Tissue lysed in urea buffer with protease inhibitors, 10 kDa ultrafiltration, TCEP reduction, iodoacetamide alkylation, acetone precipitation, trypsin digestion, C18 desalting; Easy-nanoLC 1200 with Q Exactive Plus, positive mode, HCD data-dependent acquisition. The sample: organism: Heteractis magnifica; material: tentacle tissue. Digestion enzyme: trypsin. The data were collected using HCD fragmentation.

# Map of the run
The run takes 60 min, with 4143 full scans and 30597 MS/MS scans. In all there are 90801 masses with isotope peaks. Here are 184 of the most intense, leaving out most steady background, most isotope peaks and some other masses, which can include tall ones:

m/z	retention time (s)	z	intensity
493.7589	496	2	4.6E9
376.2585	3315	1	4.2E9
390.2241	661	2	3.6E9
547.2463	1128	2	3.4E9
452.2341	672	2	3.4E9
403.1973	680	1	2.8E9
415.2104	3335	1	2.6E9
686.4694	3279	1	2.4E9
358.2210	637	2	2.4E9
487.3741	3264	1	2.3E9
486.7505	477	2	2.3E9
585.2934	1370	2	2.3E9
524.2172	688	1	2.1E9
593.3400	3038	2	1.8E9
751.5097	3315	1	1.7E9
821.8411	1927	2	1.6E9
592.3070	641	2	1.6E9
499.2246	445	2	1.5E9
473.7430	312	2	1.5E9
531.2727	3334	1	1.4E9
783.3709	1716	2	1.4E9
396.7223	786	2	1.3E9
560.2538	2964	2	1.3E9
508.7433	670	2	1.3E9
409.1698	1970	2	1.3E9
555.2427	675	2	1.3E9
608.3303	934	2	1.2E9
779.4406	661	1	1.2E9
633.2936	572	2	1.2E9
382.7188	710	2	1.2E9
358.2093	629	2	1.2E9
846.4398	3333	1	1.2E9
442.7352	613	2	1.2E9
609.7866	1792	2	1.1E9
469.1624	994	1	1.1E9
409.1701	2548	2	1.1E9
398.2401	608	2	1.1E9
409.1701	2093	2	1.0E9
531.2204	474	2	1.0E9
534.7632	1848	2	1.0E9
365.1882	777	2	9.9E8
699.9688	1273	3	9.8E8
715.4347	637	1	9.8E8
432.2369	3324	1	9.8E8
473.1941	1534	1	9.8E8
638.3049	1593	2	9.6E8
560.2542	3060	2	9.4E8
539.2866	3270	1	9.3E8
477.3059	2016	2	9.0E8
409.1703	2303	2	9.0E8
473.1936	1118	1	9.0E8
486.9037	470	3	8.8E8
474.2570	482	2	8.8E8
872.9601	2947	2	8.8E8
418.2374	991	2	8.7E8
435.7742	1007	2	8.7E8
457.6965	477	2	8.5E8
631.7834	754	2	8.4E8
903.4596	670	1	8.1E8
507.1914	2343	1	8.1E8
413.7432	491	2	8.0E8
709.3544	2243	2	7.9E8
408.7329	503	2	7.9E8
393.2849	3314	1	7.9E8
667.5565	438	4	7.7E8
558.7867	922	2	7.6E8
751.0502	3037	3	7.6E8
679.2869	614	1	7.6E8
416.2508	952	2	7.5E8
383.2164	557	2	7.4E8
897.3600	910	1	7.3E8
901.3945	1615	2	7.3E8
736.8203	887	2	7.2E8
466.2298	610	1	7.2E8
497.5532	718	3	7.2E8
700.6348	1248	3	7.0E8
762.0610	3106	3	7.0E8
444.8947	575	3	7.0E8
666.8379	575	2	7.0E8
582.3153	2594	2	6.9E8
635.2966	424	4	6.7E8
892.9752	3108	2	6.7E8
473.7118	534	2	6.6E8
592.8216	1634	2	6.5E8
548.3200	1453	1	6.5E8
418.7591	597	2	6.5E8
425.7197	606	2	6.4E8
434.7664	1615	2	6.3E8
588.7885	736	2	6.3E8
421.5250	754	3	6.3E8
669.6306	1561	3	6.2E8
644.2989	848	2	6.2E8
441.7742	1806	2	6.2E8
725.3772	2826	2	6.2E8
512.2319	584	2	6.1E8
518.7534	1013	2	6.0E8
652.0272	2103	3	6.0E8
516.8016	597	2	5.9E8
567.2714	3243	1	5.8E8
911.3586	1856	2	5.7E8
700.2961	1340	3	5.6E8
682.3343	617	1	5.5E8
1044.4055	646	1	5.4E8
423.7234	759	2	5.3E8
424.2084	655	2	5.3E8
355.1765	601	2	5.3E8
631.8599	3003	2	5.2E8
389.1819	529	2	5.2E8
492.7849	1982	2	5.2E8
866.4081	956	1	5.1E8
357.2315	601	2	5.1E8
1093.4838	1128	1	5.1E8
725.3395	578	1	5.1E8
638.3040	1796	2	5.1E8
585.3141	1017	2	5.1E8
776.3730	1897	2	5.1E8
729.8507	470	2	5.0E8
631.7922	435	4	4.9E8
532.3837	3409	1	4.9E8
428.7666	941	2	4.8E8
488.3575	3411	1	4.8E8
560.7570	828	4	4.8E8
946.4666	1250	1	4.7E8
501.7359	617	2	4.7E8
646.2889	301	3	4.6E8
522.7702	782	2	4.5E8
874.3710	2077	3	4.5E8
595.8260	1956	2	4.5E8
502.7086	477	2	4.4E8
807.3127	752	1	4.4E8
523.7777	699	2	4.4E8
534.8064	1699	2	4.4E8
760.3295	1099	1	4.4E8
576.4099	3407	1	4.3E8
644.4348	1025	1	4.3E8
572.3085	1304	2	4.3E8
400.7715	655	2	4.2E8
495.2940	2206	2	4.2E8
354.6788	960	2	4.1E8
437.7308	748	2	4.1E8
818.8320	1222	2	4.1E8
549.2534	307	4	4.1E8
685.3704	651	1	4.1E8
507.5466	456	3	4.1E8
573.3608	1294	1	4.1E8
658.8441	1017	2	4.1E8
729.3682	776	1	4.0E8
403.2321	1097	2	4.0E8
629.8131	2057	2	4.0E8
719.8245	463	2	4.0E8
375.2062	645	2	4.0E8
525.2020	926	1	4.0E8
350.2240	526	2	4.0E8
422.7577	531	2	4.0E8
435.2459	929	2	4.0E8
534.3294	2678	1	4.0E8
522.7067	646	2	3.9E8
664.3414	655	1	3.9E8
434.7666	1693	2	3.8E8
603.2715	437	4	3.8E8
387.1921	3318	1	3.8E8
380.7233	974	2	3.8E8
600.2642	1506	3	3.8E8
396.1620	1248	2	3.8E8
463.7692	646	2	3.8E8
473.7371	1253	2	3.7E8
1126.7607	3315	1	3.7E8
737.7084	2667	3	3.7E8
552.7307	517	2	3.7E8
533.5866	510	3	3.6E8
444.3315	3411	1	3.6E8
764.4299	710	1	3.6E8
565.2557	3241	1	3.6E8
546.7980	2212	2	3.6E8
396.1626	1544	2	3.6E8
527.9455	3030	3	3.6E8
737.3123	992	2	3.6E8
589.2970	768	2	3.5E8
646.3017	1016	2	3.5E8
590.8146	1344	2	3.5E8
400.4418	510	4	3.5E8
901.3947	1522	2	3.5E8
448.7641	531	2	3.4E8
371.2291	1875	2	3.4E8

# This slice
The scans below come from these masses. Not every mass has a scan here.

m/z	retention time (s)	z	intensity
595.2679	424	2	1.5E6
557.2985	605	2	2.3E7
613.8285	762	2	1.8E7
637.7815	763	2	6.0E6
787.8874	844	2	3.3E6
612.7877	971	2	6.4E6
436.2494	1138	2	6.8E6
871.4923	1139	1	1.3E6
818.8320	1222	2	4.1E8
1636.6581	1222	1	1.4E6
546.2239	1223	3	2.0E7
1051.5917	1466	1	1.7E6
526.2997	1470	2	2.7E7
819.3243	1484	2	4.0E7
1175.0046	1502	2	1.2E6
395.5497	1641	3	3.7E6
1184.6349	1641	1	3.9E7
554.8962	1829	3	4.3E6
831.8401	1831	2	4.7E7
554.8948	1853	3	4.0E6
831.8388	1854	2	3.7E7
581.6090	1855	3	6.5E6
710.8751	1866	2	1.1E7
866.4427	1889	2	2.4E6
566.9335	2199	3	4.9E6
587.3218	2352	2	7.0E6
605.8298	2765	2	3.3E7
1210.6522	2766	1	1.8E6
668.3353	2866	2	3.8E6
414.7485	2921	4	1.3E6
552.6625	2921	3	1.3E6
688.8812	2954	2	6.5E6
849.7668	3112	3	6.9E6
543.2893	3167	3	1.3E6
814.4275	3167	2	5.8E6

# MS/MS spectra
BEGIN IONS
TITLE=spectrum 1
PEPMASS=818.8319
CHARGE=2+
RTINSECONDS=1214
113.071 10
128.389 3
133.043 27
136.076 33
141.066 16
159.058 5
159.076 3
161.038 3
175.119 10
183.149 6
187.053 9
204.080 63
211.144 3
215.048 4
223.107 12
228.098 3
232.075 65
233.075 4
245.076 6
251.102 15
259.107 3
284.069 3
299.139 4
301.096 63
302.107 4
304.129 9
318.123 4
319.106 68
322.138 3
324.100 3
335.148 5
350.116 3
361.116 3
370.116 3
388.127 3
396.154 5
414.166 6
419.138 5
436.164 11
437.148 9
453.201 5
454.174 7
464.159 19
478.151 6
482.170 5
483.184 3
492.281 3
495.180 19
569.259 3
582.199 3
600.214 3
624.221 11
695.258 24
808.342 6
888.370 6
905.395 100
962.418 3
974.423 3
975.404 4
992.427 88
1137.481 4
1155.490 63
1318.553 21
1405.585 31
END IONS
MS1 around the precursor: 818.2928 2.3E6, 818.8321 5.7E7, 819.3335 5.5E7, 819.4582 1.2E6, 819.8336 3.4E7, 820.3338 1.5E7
Proposed sequence: C[Carbamidomethyl]ASYYSPIAEC[Carbamidomethyl]C[Carbamidomethyl]R, 0.99
Fragment annotation:
133.043: a1
136.076: imm. Y
141.066: internal-AS-H2O
159.076: internal-AS
175.119: y1
183.149: internal-PI-CO
204.080: a2
211.144: internal-PI
223.107: internal-SY-CO
232.075: b2
251.102: internal-SY
301.096: b3-H2O
304.129: internal-ASY-H2O
318.123: y2-NH3
319.106: b3
322.138: internal-ASY
335.148: y2
361.116: internal-AEC[Carbamidomethyl]
396.154: internal-SYY-H2O
414.166: internal-SYY
453.201: y7²⁺
454.174: a4
464.159: b4-H2O
478.151: y3-NH3
482.170: b4
495.180: y3
624.221: y4
695.258: y5
808.342: y6
888.370: y7-NH3
905.395: y7
974.423: y8-H2O
975.404: y8-NH3
992.427: y8
1137.481: y9-H2O
1155.490: y9
1318.553: y10
1405.585: y11

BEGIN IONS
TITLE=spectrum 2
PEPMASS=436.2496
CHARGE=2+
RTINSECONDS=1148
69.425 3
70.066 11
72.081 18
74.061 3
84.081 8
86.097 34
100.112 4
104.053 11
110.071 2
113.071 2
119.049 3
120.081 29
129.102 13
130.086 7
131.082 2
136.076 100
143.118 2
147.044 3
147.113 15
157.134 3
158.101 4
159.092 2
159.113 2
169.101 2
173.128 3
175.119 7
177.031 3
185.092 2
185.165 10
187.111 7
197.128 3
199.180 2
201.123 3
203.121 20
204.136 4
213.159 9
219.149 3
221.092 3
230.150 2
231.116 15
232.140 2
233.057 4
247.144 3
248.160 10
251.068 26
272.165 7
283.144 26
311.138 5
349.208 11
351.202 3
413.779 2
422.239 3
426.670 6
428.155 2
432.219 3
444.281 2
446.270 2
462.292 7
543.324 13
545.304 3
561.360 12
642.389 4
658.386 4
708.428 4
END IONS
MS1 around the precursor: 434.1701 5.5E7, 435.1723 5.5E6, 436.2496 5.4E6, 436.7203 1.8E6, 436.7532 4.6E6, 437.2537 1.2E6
Proposed sequence: YFVLTTK, 0.99
Fragment annotation:
72.081: imm. V
74.061: imm. T
84.081: imm. K-NH3
86.097: imm. L/I
120.081: imm. F
129.102: y1-H2O
130.086: y1-NH3
136.076: imm. Y
147.113: y1
185.165: internal-VL-CO
213.159: internal-VL
219.149: internal-FV-CO
230.150: y2-H2O
247.144: internal-FV
248.160: y2
283.144: a2
311.138: b2
349.208: y3
444.281: y4-H2O
462.292: y4
561.360: y5
708.428: y6

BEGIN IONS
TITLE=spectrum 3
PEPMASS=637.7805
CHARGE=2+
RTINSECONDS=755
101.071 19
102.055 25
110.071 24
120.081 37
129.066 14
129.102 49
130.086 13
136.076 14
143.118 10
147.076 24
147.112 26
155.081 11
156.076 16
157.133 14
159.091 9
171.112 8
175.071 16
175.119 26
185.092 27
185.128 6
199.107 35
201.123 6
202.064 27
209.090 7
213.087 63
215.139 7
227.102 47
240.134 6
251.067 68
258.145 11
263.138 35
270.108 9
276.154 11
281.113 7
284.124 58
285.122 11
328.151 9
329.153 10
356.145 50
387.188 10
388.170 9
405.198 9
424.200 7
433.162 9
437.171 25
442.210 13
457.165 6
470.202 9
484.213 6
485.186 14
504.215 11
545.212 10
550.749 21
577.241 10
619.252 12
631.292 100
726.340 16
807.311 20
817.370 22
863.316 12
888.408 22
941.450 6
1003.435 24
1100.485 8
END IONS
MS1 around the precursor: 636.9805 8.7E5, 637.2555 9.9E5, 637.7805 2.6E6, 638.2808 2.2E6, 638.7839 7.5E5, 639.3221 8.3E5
Proposed sequence: SSPDAWPEEEK, 0.99
Fragment annotation:
102.055: imm. E
129.102: y1-H2O
130.086: y1-NH3
147.076: a2
147.112: y1
159.091: imm. W
175.071: b2
258.145: y2-H2O
276.154: y2
284.124: internal-PDA
356.145: internal-PEE
387.188: y3-H2O
388.170: y3-NH3
405.198: y3
470.202: internal-PDAW
485.186: internal-PEEE
550.749: y9²⁺
631.292: y5
817.370: y6
888.408: y7
1003.435: y8
1100.485: y9

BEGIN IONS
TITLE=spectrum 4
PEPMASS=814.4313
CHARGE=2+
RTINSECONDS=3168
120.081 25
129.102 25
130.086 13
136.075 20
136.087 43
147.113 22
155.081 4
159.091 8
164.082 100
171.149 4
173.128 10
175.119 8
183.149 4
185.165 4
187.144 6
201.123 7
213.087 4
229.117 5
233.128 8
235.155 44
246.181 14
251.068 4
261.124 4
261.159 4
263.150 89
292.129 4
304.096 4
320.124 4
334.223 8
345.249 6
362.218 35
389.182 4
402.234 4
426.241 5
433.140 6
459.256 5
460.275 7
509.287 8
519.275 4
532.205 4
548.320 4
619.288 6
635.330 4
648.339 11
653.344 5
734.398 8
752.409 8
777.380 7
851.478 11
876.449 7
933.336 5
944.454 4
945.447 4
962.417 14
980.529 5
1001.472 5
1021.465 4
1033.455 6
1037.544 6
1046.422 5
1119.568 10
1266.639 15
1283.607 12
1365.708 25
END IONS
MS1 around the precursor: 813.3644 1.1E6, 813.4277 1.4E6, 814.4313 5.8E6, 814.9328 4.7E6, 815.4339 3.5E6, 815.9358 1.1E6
Proposed sequence: [Delta:H(2)C(2)]-HVVFGSVVEGMDVVK, 0.85 or something unlisted, 0.15
Fragment annotation:
120.081: imm. F
129.102: y1-H2O
130.086: y1-NH3
136.087: a1
147.113: y1
164.082: b1
201.123: internal-VE-CO
229.117: internal-VE
235.155: a2
246.181: y2
263.150: b2
292.129: internal-FGS
304.096: internal-GMD
334.223: a3
345.249: y3
362.218: b3
426.241: b8²⁺
433.140: internal-EGMD
460.275: y4
509.287: b4
519.275: b10²⁺
635.330: b6-H2O
648.339: y6
653.344: b6
734.398: b7-H2O
752.409: b7
777.380: y7
851.478: b8
876.449: y8
1037.544: b10
1119.568: y11
1266.639: y12
1283.607: b12
1365.708: y13

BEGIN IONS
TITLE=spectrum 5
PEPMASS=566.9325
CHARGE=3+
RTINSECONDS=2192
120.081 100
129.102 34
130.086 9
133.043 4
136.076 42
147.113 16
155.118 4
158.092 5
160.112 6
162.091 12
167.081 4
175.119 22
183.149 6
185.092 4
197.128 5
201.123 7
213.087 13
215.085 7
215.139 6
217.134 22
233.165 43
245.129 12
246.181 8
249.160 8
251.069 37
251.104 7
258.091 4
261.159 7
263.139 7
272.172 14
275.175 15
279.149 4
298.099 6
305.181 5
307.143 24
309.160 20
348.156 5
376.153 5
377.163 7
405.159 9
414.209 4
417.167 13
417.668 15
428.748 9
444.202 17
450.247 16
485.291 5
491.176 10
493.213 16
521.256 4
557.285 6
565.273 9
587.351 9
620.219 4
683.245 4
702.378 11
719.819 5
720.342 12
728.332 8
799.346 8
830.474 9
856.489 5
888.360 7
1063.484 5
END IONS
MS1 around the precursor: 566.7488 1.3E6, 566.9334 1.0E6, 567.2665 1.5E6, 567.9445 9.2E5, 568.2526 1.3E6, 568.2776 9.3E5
Proposed sequence: unknown

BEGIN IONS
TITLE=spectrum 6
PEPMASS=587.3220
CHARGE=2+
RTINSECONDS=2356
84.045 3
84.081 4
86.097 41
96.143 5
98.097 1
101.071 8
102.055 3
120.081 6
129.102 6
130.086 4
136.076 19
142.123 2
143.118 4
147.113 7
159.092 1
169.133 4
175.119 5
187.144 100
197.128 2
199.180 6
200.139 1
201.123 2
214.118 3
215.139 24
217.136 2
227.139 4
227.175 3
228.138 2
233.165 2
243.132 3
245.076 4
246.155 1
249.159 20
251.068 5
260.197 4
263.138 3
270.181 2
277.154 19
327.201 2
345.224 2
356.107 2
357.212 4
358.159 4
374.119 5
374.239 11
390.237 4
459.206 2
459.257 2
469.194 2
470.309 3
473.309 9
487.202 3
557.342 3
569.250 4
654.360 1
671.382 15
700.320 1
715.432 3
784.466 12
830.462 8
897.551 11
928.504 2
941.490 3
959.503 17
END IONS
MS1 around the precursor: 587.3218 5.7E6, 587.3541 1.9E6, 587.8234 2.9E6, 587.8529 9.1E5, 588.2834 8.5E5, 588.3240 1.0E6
Proposed sequence: TLEDEIVNLK, 0.99
Fragment annotation:
84.045: imm. E-H2O
84.081: imm. K-NH3
86.097: imm. L/I
102.055: imm. E
129.102: y1-H2O
130.086: y1-NH3
147.113: y1
187.144: a2
197.128: b2-H2O
214.118: internal-VN
215.139: b2
243.132: internal-LE
245.076: internal-ED
260.197: y2
327.201: internal-IVN
356.107: internal-EDE-H2O
357.212: y3-NH3
358.159: internal-LED
374.119: internal-EDE
374.239: y3
459.206: b4
473.309: y4
487.202: internal-LEDE
715.432: y6
830.462: y7
941.490: y8-H2O
959.503: y8

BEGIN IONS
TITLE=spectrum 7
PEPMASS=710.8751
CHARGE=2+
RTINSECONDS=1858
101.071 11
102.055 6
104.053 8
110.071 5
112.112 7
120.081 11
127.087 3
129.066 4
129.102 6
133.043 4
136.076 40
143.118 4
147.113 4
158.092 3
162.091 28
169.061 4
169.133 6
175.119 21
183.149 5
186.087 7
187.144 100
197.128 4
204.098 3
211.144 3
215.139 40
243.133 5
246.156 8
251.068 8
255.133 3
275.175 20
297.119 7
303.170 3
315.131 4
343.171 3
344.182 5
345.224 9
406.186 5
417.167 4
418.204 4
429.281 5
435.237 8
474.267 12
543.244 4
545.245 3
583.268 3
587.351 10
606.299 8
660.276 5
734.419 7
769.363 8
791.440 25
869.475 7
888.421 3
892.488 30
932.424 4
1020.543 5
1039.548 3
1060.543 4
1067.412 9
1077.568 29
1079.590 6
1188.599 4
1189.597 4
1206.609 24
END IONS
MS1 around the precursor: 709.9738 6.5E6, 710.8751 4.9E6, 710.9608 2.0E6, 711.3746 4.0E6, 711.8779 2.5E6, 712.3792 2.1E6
Proposed sequence: TLEGQTGFVE[Methyl]VAR, 0.50 or something unlisted, 0.50
Fragment annotation:
101.071: imm. Q
102.055: imm. E
120.081: imm. F
158.092: y1-NH3
175.119: y1
186.087: internal-GQ
187.144: a2
197.128: b2-H2O
215.139: b2
243.133: internal-LE
246.156: y2
297.119: internal-EGQ-H2O
315.131: internal-EGQ
344.182: b3
345.224: y3
587.351: y5
734.419: y6
791.440: y7
892.488: y8
1020.543: y9
1060.543: y10-NH3
1077.568: y10
1188.599: y11-H2O
1189.597: y11-H2O isotope
1206.609: y11

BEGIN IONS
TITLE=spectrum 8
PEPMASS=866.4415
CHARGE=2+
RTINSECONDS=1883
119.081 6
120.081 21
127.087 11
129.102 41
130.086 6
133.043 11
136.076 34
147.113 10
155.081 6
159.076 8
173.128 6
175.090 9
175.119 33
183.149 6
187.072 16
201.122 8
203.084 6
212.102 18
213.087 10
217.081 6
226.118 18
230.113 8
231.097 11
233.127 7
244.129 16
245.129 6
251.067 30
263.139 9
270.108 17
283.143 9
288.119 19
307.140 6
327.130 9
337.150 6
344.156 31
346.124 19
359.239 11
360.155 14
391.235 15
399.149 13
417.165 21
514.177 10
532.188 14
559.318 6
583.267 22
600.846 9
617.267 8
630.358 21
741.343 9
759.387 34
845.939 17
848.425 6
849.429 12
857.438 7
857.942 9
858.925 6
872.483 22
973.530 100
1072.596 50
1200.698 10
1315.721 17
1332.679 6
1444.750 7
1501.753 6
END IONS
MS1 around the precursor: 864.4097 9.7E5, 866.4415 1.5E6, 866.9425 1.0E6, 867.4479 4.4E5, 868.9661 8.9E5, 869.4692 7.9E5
Proposed sequence: DATEDKVTVE[Methyl]AAEAIR, 0.75 or something unlisted, 0.25
Fragment annotation:
159.076: a2
173.128: internal-VT-CO
175.119: y1
187.072: b2
201.122: internal-VT
213.087: internal-TE-H2O
231.097: internal-TE
244.129: internal-DK
270.108: b3-H2O
288.119: b3
346.124: internal-TED
359.239: y3
399.149: b4-H2O
417.165: b4
514.177: b5-H2O
532.188: b5
559.318: y5
600.846: y11²⁺
630.358: y6
741.343: b7-H2O
857.438: precursor-H2O²⁺
857.942: precursor-H2O²⁺ isotope
872.483: y8
973.530: y9
1072.596: y10
1200.698: y11
1315.721: y12
1444.750: y13

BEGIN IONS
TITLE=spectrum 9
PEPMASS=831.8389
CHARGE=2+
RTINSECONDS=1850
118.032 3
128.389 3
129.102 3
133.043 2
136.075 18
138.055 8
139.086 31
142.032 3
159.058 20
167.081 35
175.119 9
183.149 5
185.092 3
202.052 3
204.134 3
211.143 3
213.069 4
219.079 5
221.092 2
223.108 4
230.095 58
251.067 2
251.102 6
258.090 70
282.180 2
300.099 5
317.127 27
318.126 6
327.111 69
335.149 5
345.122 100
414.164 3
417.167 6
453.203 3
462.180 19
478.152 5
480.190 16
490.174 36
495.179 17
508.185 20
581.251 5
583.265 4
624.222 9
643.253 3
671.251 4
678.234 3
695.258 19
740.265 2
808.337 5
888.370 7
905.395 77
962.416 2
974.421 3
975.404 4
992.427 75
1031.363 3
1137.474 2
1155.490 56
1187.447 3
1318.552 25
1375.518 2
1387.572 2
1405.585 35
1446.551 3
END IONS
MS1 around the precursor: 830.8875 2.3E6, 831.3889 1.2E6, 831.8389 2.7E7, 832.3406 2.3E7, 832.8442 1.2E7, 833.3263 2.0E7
Against scan 1, the neutral mass is about 26.01 Da heavier. Recurring here: scan 1's y5, y6, y7, y7²⁺, y8, y9, y10 and y11. Moved by the same mass: that scan's b2 to 258.090, b3 to 345.122, b4 to 508.185.
Proposed sequence: [Delta:H(2)C(2)]-C[Carbamidomethyl]ASYYSPIAEC[Carbamidomethyl]C[Carbamidomethyl]R, 0.90
Fragment annotation:
133.043: imm. C(cam)
136.075: imm. Y
159.058: a1
167.081: internal-SP-H2O
175.119: y1
183.149: internal-PI-CO
185.092: internal-SP
211.143: internal-PI
223.108: internal-SY-CO
230.095: a2
251.102: internal-SY
258.090: b2
282.180: internal-PIA
317.127: a3
318.126: y2-NH3
327.111: b3-H2O
335.149: y2
345.122: b3
414.164: internal-SYY
453.203: y7²⁺
478.152: y3-NH3
480.190: a4
490.174: b4-H2O
495.179: y3
508.185: b4
624.222: y4
643.253: a5
671.251: b5
678.234: y5-NH3
695.258: y5
740.265: b6-H2O
808.337: y6
888.370: y7-NH3
905.395: y7
974.421: y8-H2O
975.404: y8-NH3
992.427: y8
1137.474: y9-H2O
1155.490: y9
1318.552: y10
1387.572: y11-H2O
1405.585: y11

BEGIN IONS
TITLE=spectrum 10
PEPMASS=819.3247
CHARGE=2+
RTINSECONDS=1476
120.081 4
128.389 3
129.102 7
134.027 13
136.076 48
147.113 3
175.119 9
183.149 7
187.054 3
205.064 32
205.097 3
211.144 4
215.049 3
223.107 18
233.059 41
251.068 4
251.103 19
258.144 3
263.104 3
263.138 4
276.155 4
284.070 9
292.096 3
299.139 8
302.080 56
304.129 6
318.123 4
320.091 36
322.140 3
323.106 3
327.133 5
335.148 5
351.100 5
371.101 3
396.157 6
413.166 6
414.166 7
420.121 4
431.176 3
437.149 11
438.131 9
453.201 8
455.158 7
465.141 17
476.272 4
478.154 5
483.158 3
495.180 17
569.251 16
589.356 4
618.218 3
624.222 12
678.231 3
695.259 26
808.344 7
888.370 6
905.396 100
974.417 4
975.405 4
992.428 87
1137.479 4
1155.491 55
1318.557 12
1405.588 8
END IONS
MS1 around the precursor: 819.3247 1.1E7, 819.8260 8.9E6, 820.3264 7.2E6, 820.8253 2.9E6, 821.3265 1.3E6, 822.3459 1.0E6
Proposed sequence: C[Carbamidomethyl]ASYYSPIAEC[Carbamidomethyl]C[Carbamidomethyl]R selected as M+1, 0.90
Fragment annotation:
136.076: imm. Y
175.119: y1
183.149: internal-PI-CO
211.144: internal-PI
223.107: internal-SY-CO
251.103: internal-SY
299.139: internal-YY-CO
304.129: internal-ASY-H2O
318.123: y2-NH3
322.140: internal-ASY
327.133: internal-YY
335.148: y2
396.157: y6-NH3²⁺
414.166: internal-SYY
453.201: y7²⁺
478.154: y3-NH3
495.180: y3
624.222: y4
678.231: y5-NH3
695.259: y5
808.344: y6
888.370: y7-NH3
905.396: y7
974.417: y8-H2O
975.405: y8-NH3
992.428: y8
1137.479: y9-H2O
1155.491: y9
1318.557: y10
1405.588: y11

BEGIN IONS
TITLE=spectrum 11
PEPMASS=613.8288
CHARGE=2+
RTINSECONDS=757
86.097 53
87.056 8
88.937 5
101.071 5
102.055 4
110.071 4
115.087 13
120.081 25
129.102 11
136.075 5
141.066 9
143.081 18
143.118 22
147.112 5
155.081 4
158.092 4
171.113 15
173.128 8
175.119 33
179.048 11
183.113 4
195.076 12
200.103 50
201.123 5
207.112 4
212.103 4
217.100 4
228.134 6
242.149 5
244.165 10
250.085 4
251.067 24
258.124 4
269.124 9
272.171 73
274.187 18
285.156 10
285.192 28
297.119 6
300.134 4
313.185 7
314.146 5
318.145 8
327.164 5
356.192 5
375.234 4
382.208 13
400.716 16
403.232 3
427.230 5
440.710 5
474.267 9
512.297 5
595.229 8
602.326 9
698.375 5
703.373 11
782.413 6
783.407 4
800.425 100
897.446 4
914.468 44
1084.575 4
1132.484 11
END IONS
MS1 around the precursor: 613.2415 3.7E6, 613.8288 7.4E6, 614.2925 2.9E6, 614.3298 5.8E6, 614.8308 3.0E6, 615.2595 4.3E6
Proposed sequence: AAGLNPTQAEVR, 0.99
Fragment annotation:
86.097: imm. L/I
87.056: imm. N
101.071: imm. Q
102.055: imm. E
115.087: a2
143.081: b2
143.118: internal-GL-CO
158.092: y1-NH3
171.113: internal-GL
175.119: y1
200.103: b3
212.103: internal-NP
228.134: internal-LN
242.149: internal-AGL
274.187: y2
285.156: internal-GLN
285.192: a4
313.185: b4
327.164: internal-PTQ
356.192: internal-AGLN
382.208: internal-GLNP
400.716: y7²⁺
403.232: y3
427.230: b5
474.267: y4
602.326: y5
703.373: y6
782.413: y7-H2O
800.425: y7
897.446: y8-NH3
914.468: y8
1084.575: y10

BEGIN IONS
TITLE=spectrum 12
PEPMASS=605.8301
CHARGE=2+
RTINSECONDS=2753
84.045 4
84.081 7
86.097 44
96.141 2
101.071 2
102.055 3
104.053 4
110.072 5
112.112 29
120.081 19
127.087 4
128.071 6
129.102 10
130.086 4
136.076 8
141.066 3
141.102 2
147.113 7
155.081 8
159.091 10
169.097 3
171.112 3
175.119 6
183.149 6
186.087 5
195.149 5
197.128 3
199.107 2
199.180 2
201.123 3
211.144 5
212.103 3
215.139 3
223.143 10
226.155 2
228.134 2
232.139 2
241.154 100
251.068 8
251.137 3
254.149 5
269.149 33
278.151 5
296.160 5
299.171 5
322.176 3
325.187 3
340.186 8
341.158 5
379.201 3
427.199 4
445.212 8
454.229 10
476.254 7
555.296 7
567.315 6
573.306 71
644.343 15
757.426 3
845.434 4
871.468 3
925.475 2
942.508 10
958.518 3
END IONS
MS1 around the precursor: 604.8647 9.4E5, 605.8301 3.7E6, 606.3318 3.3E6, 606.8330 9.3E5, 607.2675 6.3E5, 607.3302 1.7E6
Proposed sequence: [Delta:H(2)C(2)]-EIANLAPPTMK, 0.90
Fragment annotation:
84.045: imm. E-H2O
84.081: imm. K-NH3
86.097: imm. L/I
102.055: imm. E
104.053: imm. M
128.071: a1
129.102: y1-H2O
130.086: y1-NH3
141.102: internal-AP-CO
147.113: y1
169.097: internal-AP
171.112: internal-PT-CO
186.087: internal-AN
199.107: internal-PT
228.134: internal-NL
241.154: a2
251.137: b2-H2O
269.149: b2
278.151: y2
296.160: internal-PPT
299.171: internal-IAN
322.176: b3-H2O
340.186: b3
379.201: y3
427.199: internal-PPTM
454.229: b4
476.254: y4
555.296: y5-H2O
567.315: b5
573.306: y5
644.343: y6
757.426: y7
871.468: y8
925.475: y9-NH3
942.508: y9

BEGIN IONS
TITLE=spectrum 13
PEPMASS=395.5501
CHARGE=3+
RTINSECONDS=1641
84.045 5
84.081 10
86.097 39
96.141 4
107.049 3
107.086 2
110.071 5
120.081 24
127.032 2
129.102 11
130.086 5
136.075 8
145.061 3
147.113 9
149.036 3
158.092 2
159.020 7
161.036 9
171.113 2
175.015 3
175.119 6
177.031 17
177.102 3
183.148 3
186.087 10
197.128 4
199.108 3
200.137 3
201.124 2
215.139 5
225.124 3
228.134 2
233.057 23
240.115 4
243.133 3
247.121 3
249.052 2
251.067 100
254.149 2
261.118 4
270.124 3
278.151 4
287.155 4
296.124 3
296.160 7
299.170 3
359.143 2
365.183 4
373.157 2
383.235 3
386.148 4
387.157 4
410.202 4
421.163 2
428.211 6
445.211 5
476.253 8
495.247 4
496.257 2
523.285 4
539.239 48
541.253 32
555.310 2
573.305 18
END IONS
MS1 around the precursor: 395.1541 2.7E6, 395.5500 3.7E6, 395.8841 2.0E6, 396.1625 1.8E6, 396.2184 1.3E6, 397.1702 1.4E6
Relative to scan 12, the neutral mass is about 26.02 Da lighter. Shared peaks include scan 12's y1, y2, y4 and y5. Moved by the same mass: that scan's b2 to 243.133, b4 to 428.211.
Proposed sequence: EIANLAPPTMK, 0.99
Fragment annotation:
84.045: imm. E-H2O
84.081: imm. K-NH3
86.097: imm. L/I
129.102: y1-H2O
130.086: y1-NH3
147.113: y1
215.139: a2
225.124: b2-H2O
243.133: b2
278.151: y2
287.155: y5²⁺
296.160: b3-H2O
299.170: internal-IAN
410.202: b4-H2O
428.211: b4
476.253: y4
523.285: b5-H2O
573.305: y5

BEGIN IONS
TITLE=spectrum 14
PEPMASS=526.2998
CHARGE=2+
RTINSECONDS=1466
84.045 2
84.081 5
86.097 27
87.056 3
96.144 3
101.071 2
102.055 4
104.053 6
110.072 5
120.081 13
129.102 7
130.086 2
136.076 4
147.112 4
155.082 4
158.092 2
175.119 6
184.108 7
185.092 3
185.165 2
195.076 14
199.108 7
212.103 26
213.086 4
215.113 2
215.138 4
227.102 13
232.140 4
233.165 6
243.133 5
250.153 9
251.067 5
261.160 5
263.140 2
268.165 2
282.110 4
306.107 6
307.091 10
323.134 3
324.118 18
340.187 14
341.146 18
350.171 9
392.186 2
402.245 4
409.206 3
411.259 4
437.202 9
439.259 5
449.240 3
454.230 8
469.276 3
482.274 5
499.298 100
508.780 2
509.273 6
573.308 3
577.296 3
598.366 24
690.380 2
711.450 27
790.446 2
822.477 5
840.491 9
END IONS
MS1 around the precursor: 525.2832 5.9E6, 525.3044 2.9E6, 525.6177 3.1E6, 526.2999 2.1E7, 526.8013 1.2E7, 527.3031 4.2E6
Proposed sequence: NPELVPGIGR, 0.99
Fragment annotation:
84.045: imm. E-H2O
86.097: imm. L/I
87.056: a1
102.055: imm. E
155.082: internal-PG
158.092: y1-NH3
175.119: y1
184.108: a2
195.076: b2-NH3
199.108: internal-PE-CO
212.103: b2
215.113: y2-NH3
215.138: internal-EL-CO
227.102: internal-PE
232.140: y2
243.133: internal-EL
250.153: y5²⁺
268.165: internal-PGI
323.134: b3-H2O
324.118: b3-NH3
340.187: internal-PEL
341.146: b3
402.245: y4
437.202: b4-NH3
454.230: b4
469.276: y9²⁺
482.274: y5-NH3
499.298: y5
598.366: y6
711.450: y7
822.477: y8-H2O
840.491: y8

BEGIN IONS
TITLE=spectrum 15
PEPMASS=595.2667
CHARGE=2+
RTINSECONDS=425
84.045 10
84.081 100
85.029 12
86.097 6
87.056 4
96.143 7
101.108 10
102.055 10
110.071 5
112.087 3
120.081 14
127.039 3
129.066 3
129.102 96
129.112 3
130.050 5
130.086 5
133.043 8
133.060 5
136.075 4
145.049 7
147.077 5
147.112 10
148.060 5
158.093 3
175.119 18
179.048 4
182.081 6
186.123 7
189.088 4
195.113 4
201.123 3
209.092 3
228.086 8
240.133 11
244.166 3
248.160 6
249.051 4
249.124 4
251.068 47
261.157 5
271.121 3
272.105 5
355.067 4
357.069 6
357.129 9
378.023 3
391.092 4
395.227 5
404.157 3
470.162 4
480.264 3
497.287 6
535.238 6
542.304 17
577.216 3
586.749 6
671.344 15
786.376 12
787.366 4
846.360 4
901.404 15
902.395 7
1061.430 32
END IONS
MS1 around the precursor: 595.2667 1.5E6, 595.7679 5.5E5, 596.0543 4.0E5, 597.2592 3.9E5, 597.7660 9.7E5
Proposed sequence: KC[Carbamidomethyl]DDEGPNVR, 0.99
Fragment annotation:
84.045: imm. E-H2O
84.081: imm. K-NH3
87.056: imm. N
101.108: a1
102.055: imm. E
112.087: imm. R-NH3
129.112: imm. R
133.043: imm. C(cam)
158.093: y1-NH3
175.119: y1
271.121: b2-H2O
272.105: b2-NH3
391.092: internal-C[Carbamidomethyl]DD
404.157: b3
542.304: y5
586.749: precursor-NH3²⁺
671.344: y6
786.376: y7
901.404: y8
1061.430: y9

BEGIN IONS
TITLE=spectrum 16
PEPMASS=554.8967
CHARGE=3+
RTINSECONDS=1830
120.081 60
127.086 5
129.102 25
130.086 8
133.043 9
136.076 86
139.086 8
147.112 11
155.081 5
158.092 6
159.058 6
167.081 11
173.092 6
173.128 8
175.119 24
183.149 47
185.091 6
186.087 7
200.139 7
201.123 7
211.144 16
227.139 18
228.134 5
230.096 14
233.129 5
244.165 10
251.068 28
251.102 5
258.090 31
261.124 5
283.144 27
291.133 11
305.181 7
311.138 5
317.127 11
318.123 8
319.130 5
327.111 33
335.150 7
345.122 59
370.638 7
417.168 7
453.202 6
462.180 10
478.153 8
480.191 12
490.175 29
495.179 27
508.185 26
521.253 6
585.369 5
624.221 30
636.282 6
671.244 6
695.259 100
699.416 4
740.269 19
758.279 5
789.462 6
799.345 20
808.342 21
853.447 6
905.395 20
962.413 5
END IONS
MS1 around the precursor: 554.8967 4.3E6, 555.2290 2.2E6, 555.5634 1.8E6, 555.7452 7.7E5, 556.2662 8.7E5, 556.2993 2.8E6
The same neutral mass as scan 9, in a different charge state and at about the same time. The peaks in common include that scan's y1, y2, y3, y4, y5, y6, y7 and y7²⁺.
Proposed sequence: [Delta:H(2)C(2)]-C[Carbamidomethyl]ASYYSPIAEC[Carbamidomethyl]C[Carbamidomethyl]R, 0.90
Fragment annotation:
133.043: imm. C(cam)
136.076: imm. Y
158.092: y1-NH3
159.058: a1
167.081: internal-SP-H2O
175.119: y1
183.149: internal-PI-CO
185.091: internal-SP
211.144: internal-PI
230.096: a2
251.102: internal-SY
258.090: b2
317.127: a3
318.123: y2-NH3
327.111: b3-H2O
335.150: y2
345.122: b3
453.202: y7²⁺
478.153: y3-NH3
480.191: a4
490.175: b4-H2O
495.179: y3
508.185: b4
624.221: y4
671.244: b5
695.259: y5
740.269: b6-H2O
758.279: b6
808.342: y6
905.395: y7

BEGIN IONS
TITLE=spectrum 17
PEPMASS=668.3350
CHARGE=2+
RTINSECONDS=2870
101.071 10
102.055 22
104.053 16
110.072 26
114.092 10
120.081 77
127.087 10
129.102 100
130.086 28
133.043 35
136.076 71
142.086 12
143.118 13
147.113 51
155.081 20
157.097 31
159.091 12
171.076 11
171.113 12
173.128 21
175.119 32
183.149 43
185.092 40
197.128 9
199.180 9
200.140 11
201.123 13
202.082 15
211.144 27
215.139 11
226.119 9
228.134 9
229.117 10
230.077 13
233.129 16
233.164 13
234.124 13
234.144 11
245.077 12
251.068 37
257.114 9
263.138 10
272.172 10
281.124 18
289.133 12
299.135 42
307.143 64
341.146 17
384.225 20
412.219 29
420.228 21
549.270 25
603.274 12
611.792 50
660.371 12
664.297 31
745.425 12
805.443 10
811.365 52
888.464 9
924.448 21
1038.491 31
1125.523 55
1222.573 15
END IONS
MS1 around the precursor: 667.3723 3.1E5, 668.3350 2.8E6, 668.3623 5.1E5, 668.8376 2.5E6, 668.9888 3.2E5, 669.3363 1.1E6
Proposed sequence: IPSNLFDELC[Carbamidomethyl]K, 0.99
Fragment annotation:
102.055: imm. E
120.081: imm. F
129.102: y1-H2O
130.086: y1-NH3
133.043: imm. C(cam)
147.113: y1
157.097: internal-PS-CO
183.149: a2
185.092: internal-PS
200.140: internal-NL-CO
202.082: internal-SN
211.144: b2
228.134: internal-NL
245.077: internal-DE
281.124: internal-PSN-H2O
289.133: y2-H2O
299.135: internal-PSN
307.143: y2
384.225: a4
412.219: b4
420.228: y3
549.270: y4
603.274: y10-NH3²⁺
611.792: y10²⁺
664.297: y5
811.365: y6
924.448: y7
1038.491: y8
1125.523: y9
1222.573: y10

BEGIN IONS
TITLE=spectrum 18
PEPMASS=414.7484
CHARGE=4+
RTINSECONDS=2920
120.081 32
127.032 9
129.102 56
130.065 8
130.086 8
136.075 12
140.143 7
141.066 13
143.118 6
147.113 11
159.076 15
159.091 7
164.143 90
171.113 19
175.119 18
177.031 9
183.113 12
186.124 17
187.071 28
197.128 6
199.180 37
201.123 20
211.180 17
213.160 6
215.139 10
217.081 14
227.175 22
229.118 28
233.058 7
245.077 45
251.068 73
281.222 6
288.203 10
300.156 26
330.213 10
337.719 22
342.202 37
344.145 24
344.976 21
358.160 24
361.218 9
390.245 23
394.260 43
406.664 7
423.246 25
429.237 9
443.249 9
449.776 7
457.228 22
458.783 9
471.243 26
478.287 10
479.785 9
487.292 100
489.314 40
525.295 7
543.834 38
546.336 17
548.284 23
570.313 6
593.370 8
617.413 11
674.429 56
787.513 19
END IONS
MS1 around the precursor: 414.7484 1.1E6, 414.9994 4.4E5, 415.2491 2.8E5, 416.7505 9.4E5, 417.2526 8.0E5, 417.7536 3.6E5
Proposed sequence: ILDEVLGELGKVSRK, 0.99
Fragment annotation:
129.102: y1-H2O
130.086: y1-NH3
147.113: y1
199.180: a2
227.175: b2
300.156: internal-LGE
337.719: y6²⁺
342.202: b3
344.145: internal-DEV
358.160: internal-LDE
390.245: y3
394.260: y7²⁺
443.249: a4
449.776: y8-H2O²⁺
457.228: internal-LDEV
458.783: y8²⁺
471.243: b4
478.287: y9-H2O²⁺
487.292: y9²⁺
489.314: y4
543.834: y10²⁺
570.313: b5
593.370: y11²⁺
617.413: y5
674.429: y6
787.513: y7

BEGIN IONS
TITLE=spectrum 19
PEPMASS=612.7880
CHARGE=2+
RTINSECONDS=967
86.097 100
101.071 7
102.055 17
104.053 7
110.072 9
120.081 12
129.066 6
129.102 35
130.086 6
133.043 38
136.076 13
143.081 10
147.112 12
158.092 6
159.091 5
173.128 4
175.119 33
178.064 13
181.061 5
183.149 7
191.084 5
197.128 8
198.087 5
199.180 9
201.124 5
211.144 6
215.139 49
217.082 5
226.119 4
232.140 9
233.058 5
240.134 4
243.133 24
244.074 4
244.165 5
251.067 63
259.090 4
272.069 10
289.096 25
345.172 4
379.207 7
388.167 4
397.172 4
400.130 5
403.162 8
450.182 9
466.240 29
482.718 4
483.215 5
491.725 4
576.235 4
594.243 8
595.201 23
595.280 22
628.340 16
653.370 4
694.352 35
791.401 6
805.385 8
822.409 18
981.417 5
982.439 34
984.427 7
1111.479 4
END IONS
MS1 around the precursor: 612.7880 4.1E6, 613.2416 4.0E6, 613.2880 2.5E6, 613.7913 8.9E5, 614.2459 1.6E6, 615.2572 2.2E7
Proposed sequence: LEC[Carbamidomethyl]QVESFGR, 0.99
Fragment annotation:
86.097: imm. L/I
101.071: imm. Q
102.055: imm. E
120.081: imm. F
133.043: imm. C(cam)
158.092: y1-NH3
175.119: y1
215.139: a2
217.082: internal-ES
232.140: y2
243.133: b2
289.096: internal-C[Carbamidomethyl]Q
379.207: y3
388.167: internal-C[Carbamidomethyl]QV
403.162: b3
466.240: y4
482.718: y8-H2O²⁺
483.215: y8-NH3²⁺
491.725: y8²⁺
595.280: y5
694.352: y6
805.385: y7-NH3
822.409: y7
982.439: y8
1111.479: y9

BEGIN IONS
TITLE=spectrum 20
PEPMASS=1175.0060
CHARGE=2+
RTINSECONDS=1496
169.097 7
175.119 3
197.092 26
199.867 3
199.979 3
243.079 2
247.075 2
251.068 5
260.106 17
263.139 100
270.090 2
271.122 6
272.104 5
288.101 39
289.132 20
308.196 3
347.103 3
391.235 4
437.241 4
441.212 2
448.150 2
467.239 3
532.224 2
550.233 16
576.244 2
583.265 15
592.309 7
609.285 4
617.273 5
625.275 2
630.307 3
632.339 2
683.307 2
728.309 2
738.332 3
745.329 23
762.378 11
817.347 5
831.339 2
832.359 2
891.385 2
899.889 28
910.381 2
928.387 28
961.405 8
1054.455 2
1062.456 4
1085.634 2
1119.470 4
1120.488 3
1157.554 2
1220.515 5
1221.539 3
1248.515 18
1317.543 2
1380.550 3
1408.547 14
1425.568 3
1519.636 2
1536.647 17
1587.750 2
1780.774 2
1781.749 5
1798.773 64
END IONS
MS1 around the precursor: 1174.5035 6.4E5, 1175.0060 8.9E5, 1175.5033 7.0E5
Proposed sequence: RFYYDSETGEC[Carbamidomethyl]KPFIYGGC[Carbamidomethyl], 0.99
Fragment annotation:
467.239: b3
630.307: b4
728.309: b5-NH3
745.329: b5
817.347: b13²⁺
832.359: b6
961.405: b7
1062.456: b8
1119.470: b9
1220.515: a10
1248.515: b10
1380.550: a11
1408.547: b11
1519.636: b12-NH3
1536.647: b12
1780.774: b14

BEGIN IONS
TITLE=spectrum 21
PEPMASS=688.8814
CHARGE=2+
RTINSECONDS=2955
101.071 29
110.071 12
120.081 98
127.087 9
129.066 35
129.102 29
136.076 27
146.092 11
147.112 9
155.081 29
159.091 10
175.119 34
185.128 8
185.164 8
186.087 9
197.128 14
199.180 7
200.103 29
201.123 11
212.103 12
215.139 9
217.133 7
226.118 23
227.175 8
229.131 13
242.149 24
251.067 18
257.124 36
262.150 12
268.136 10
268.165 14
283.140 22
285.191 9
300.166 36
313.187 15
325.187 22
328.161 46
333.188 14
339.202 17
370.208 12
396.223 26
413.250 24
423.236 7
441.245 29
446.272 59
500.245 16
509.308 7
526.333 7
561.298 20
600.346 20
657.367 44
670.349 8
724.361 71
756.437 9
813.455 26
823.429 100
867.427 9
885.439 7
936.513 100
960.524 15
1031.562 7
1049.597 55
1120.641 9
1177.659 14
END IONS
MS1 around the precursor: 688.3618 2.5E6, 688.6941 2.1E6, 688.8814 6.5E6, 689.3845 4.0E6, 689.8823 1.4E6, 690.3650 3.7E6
Proposed sequence: GAAGALLVYDIASR, 0.99
Fragment annotation:
101.071: a2
129.066: b2
136.076: imm. Y
175.119: y1
185.128: internal-AL
199.180: internal-LL-CO
200.103: b3
227.175: internal-LL
229.131: a4
242.149: internal-GAL
257.124: b4
262.150: y2
300.166: a5
313.187: internal-AGAL
328.161: b5
333.188: y3
413.250: a6
423.236: b6-H2O
441.245: b6
446.272: y4
561.298: y5
724.361: y6
823.429: y7
936.513: y8
1049.597: y9
1120.641: y10
1177.659: y11

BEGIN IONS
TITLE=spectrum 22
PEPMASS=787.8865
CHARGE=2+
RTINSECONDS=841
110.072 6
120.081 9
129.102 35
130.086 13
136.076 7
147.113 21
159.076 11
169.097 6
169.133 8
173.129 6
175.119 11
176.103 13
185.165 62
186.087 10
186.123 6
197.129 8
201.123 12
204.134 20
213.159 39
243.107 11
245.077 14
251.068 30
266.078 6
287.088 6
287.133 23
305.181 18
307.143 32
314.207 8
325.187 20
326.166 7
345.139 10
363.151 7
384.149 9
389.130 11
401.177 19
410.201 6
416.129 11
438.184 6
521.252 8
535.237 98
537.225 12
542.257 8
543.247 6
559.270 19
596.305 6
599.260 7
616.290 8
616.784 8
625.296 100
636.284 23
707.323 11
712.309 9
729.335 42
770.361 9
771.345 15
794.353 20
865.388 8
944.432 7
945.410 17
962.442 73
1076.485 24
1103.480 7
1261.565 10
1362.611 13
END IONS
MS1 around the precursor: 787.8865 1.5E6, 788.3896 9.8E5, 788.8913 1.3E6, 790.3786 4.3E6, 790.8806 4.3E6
Proposed sequence: IVTGQNPASATPMC[Carbamidomethyl]K, 0.99
Fragment annotation:
129.102: y1-H2O
130.086: y1-NH3
147.113: y1
159.076: internal-TG
169.097: internal-PA
173.129: internal-VT-CO
185.165: a2
186.087: internal-GQ
201.123: internal-VT
213.159: b2
243.107: internal-QN
287.133: internal-TGQ
307.143: y2
314.207: b3
389.130: internal-PMC[Carbamidomethyl]
401.177: internal-TGQN
438.184: y3
535.237: y4
596.305: b6-NH3
636.284: y5
707.323: y6
794.353: y7
865.388: y8
944.432: y9-H2O
945.410: y9-NH3
962.442: y9
1076.485: y10
1261.565: y12
1362.611: y13

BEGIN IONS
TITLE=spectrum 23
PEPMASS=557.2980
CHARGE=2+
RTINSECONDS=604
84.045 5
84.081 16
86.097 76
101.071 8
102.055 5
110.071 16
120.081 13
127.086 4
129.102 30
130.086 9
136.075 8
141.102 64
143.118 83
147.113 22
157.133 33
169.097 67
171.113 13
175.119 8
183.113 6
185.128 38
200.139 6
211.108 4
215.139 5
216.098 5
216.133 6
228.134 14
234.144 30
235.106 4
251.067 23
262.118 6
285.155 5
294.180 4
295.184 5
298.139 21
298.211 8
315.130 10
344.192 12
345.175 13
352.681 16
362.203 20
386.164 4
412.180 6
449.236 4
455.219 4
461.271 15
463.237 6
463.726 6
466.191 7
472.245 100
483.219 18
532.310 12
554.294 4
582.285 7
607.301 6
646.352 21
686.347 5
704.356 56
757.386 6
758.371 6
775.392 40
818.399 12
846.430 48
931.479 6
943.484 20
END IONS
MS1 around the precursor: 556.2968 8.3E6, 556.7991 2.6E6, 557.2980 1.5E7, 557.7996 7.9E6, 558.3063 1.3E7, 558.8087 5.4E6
Proposed sequence: GIPAENAVQSK, 0.99
Fragment annotation:
84.045: imm. E-H2O
84.081: imm. K-NH3
86.097: imm. L/I
101.071: imm. Q
102.055: imm. E
129.102: y1-H2O
130.086: y1-NH3
141.102: internal-PA-CO
143.118: a2
147.113: y1
169.097: internal-PA
171.113: b2
200.139: internal-VQ-CO
216.098: internal-QS
216.133: y2-H2O
228.134: internal-VQ
234.144: y2
285.155: internal-NAV
298.139: internal-PAE
315.130: internal-AEN
344.192: y3-H2O
345.175: y3-NH3
362.203: y3
386.164: internal-AENA
412.180: internal-PAEN
461.271: y4
463.237: y9-H2O²⁺
472.245: y9²⁺
483.219: internal-PAENA
532.310: y5
554.294: a6
582.285: b6
646.352: y6
757.386: y7-H2O
758.371: y7-NH3
775.392: y7
846.430: y8
943.484: y9

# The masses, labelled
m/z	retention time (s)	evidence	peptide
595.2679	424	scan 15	KC[Carbamidomethyl]DDEGPNVR
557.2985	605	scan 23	GIPAENAVQSK
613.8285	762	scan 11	AAGLNPTQAEVR
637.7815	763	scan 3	SSPDAWPEEEK
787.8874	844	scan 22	IVTGQNPASATPMC[Carbamidomethyl]K
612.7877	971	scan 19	LEC[Carbamidomethyl]QVESFGR
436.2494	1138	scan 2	YFVLTTK
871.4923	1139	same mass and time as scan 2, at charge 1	YFVLTTK
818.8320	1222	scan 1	C[Carbamidomethyl]ASYYSPIAEC[Carbamidomethyl]C[Carbamidomethyl]R
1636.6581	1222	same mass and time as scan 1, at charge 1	C[Carbamidomethyl]ASYYSPIAEC[Carbamidomethyl]C[Carbamidomethyl]R
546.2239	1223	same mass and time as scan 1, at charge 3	C[Carbamidomethyl]ASYYSPIAEC[Carbamidomethyl]C[Carbamidomethyl]R
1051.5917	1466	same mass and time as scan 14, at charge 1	NPELVPGIGR
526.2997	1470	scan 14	NPELVPGIGR
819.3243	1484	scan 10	C[Carbamidomethyl]ASYYSPIAEC[Carbamidomethyl]C[Carbamidomethyl]R selected as M+1
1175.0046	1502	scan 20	RFYYDSETGEC[Carbamidomethyl]KPFIYGGC[Carbamidomethyl]
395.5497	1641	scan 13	EIANLAPPTMK
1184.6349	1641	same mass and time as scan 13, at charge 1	EIANLAPPTMK
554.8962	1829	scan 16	[Delta:H(2)C(2)]-C[Carbamidomethyl]ASYYSPIAEC[Carbamidomethyl]C[Carbamidomethyl]R
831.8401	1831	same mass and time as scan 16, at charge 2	[Delta:H(2)C(2)]-C[Carbamidomethyl]ASYYSPIAEC[Carbamidomethyl]C[Carbamidomethyl]R
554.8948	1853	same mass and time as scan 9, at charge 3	[Delta:H(2)C(2)]-C[Carbamidomethyl]ASYYSPIAEC[Carbamidomethyl]C[Carbamidomethyl]R
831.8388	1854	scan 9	[Delta:H(2)C(2)]-C[Carbamidomethyl]ASYYSPIAEC[Carbamidomethyl]C[Carbamidomethyl]R
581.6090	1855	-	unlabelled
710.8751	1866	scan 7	TLEGQTGFVE[Methyl]VAR (only a guess)
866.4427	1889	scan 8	DATEDKVTVE[Methyl]AAEAIR (uncertain)
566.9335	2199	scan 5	unlabelled
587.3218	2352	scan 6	TLEDEIVNLK
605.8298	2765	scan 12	[Delta:H(2)C(2)]-EIANLAPPTMK
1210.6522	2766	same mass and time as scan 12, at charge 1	[Delta:H(2)C(2)]-EIANLAPPTMK
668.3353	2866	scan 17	IPSNLFDELC[Carbamidomethyl]K
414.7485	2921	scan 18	ILDEVLGELGKVSRK
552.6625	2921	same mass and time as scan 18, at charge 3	ILDEVLGELGKVSRK
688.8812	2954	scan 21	GAAGALLVYDIASR
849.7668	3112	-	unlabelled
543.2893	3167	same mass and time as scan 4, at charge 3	[Delta:H(2)C(2)]-HVVFGSVVEGMDVVK
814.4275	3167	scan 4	[Delta:H(2)C(2)]-HVVFGSVVEGMDVVK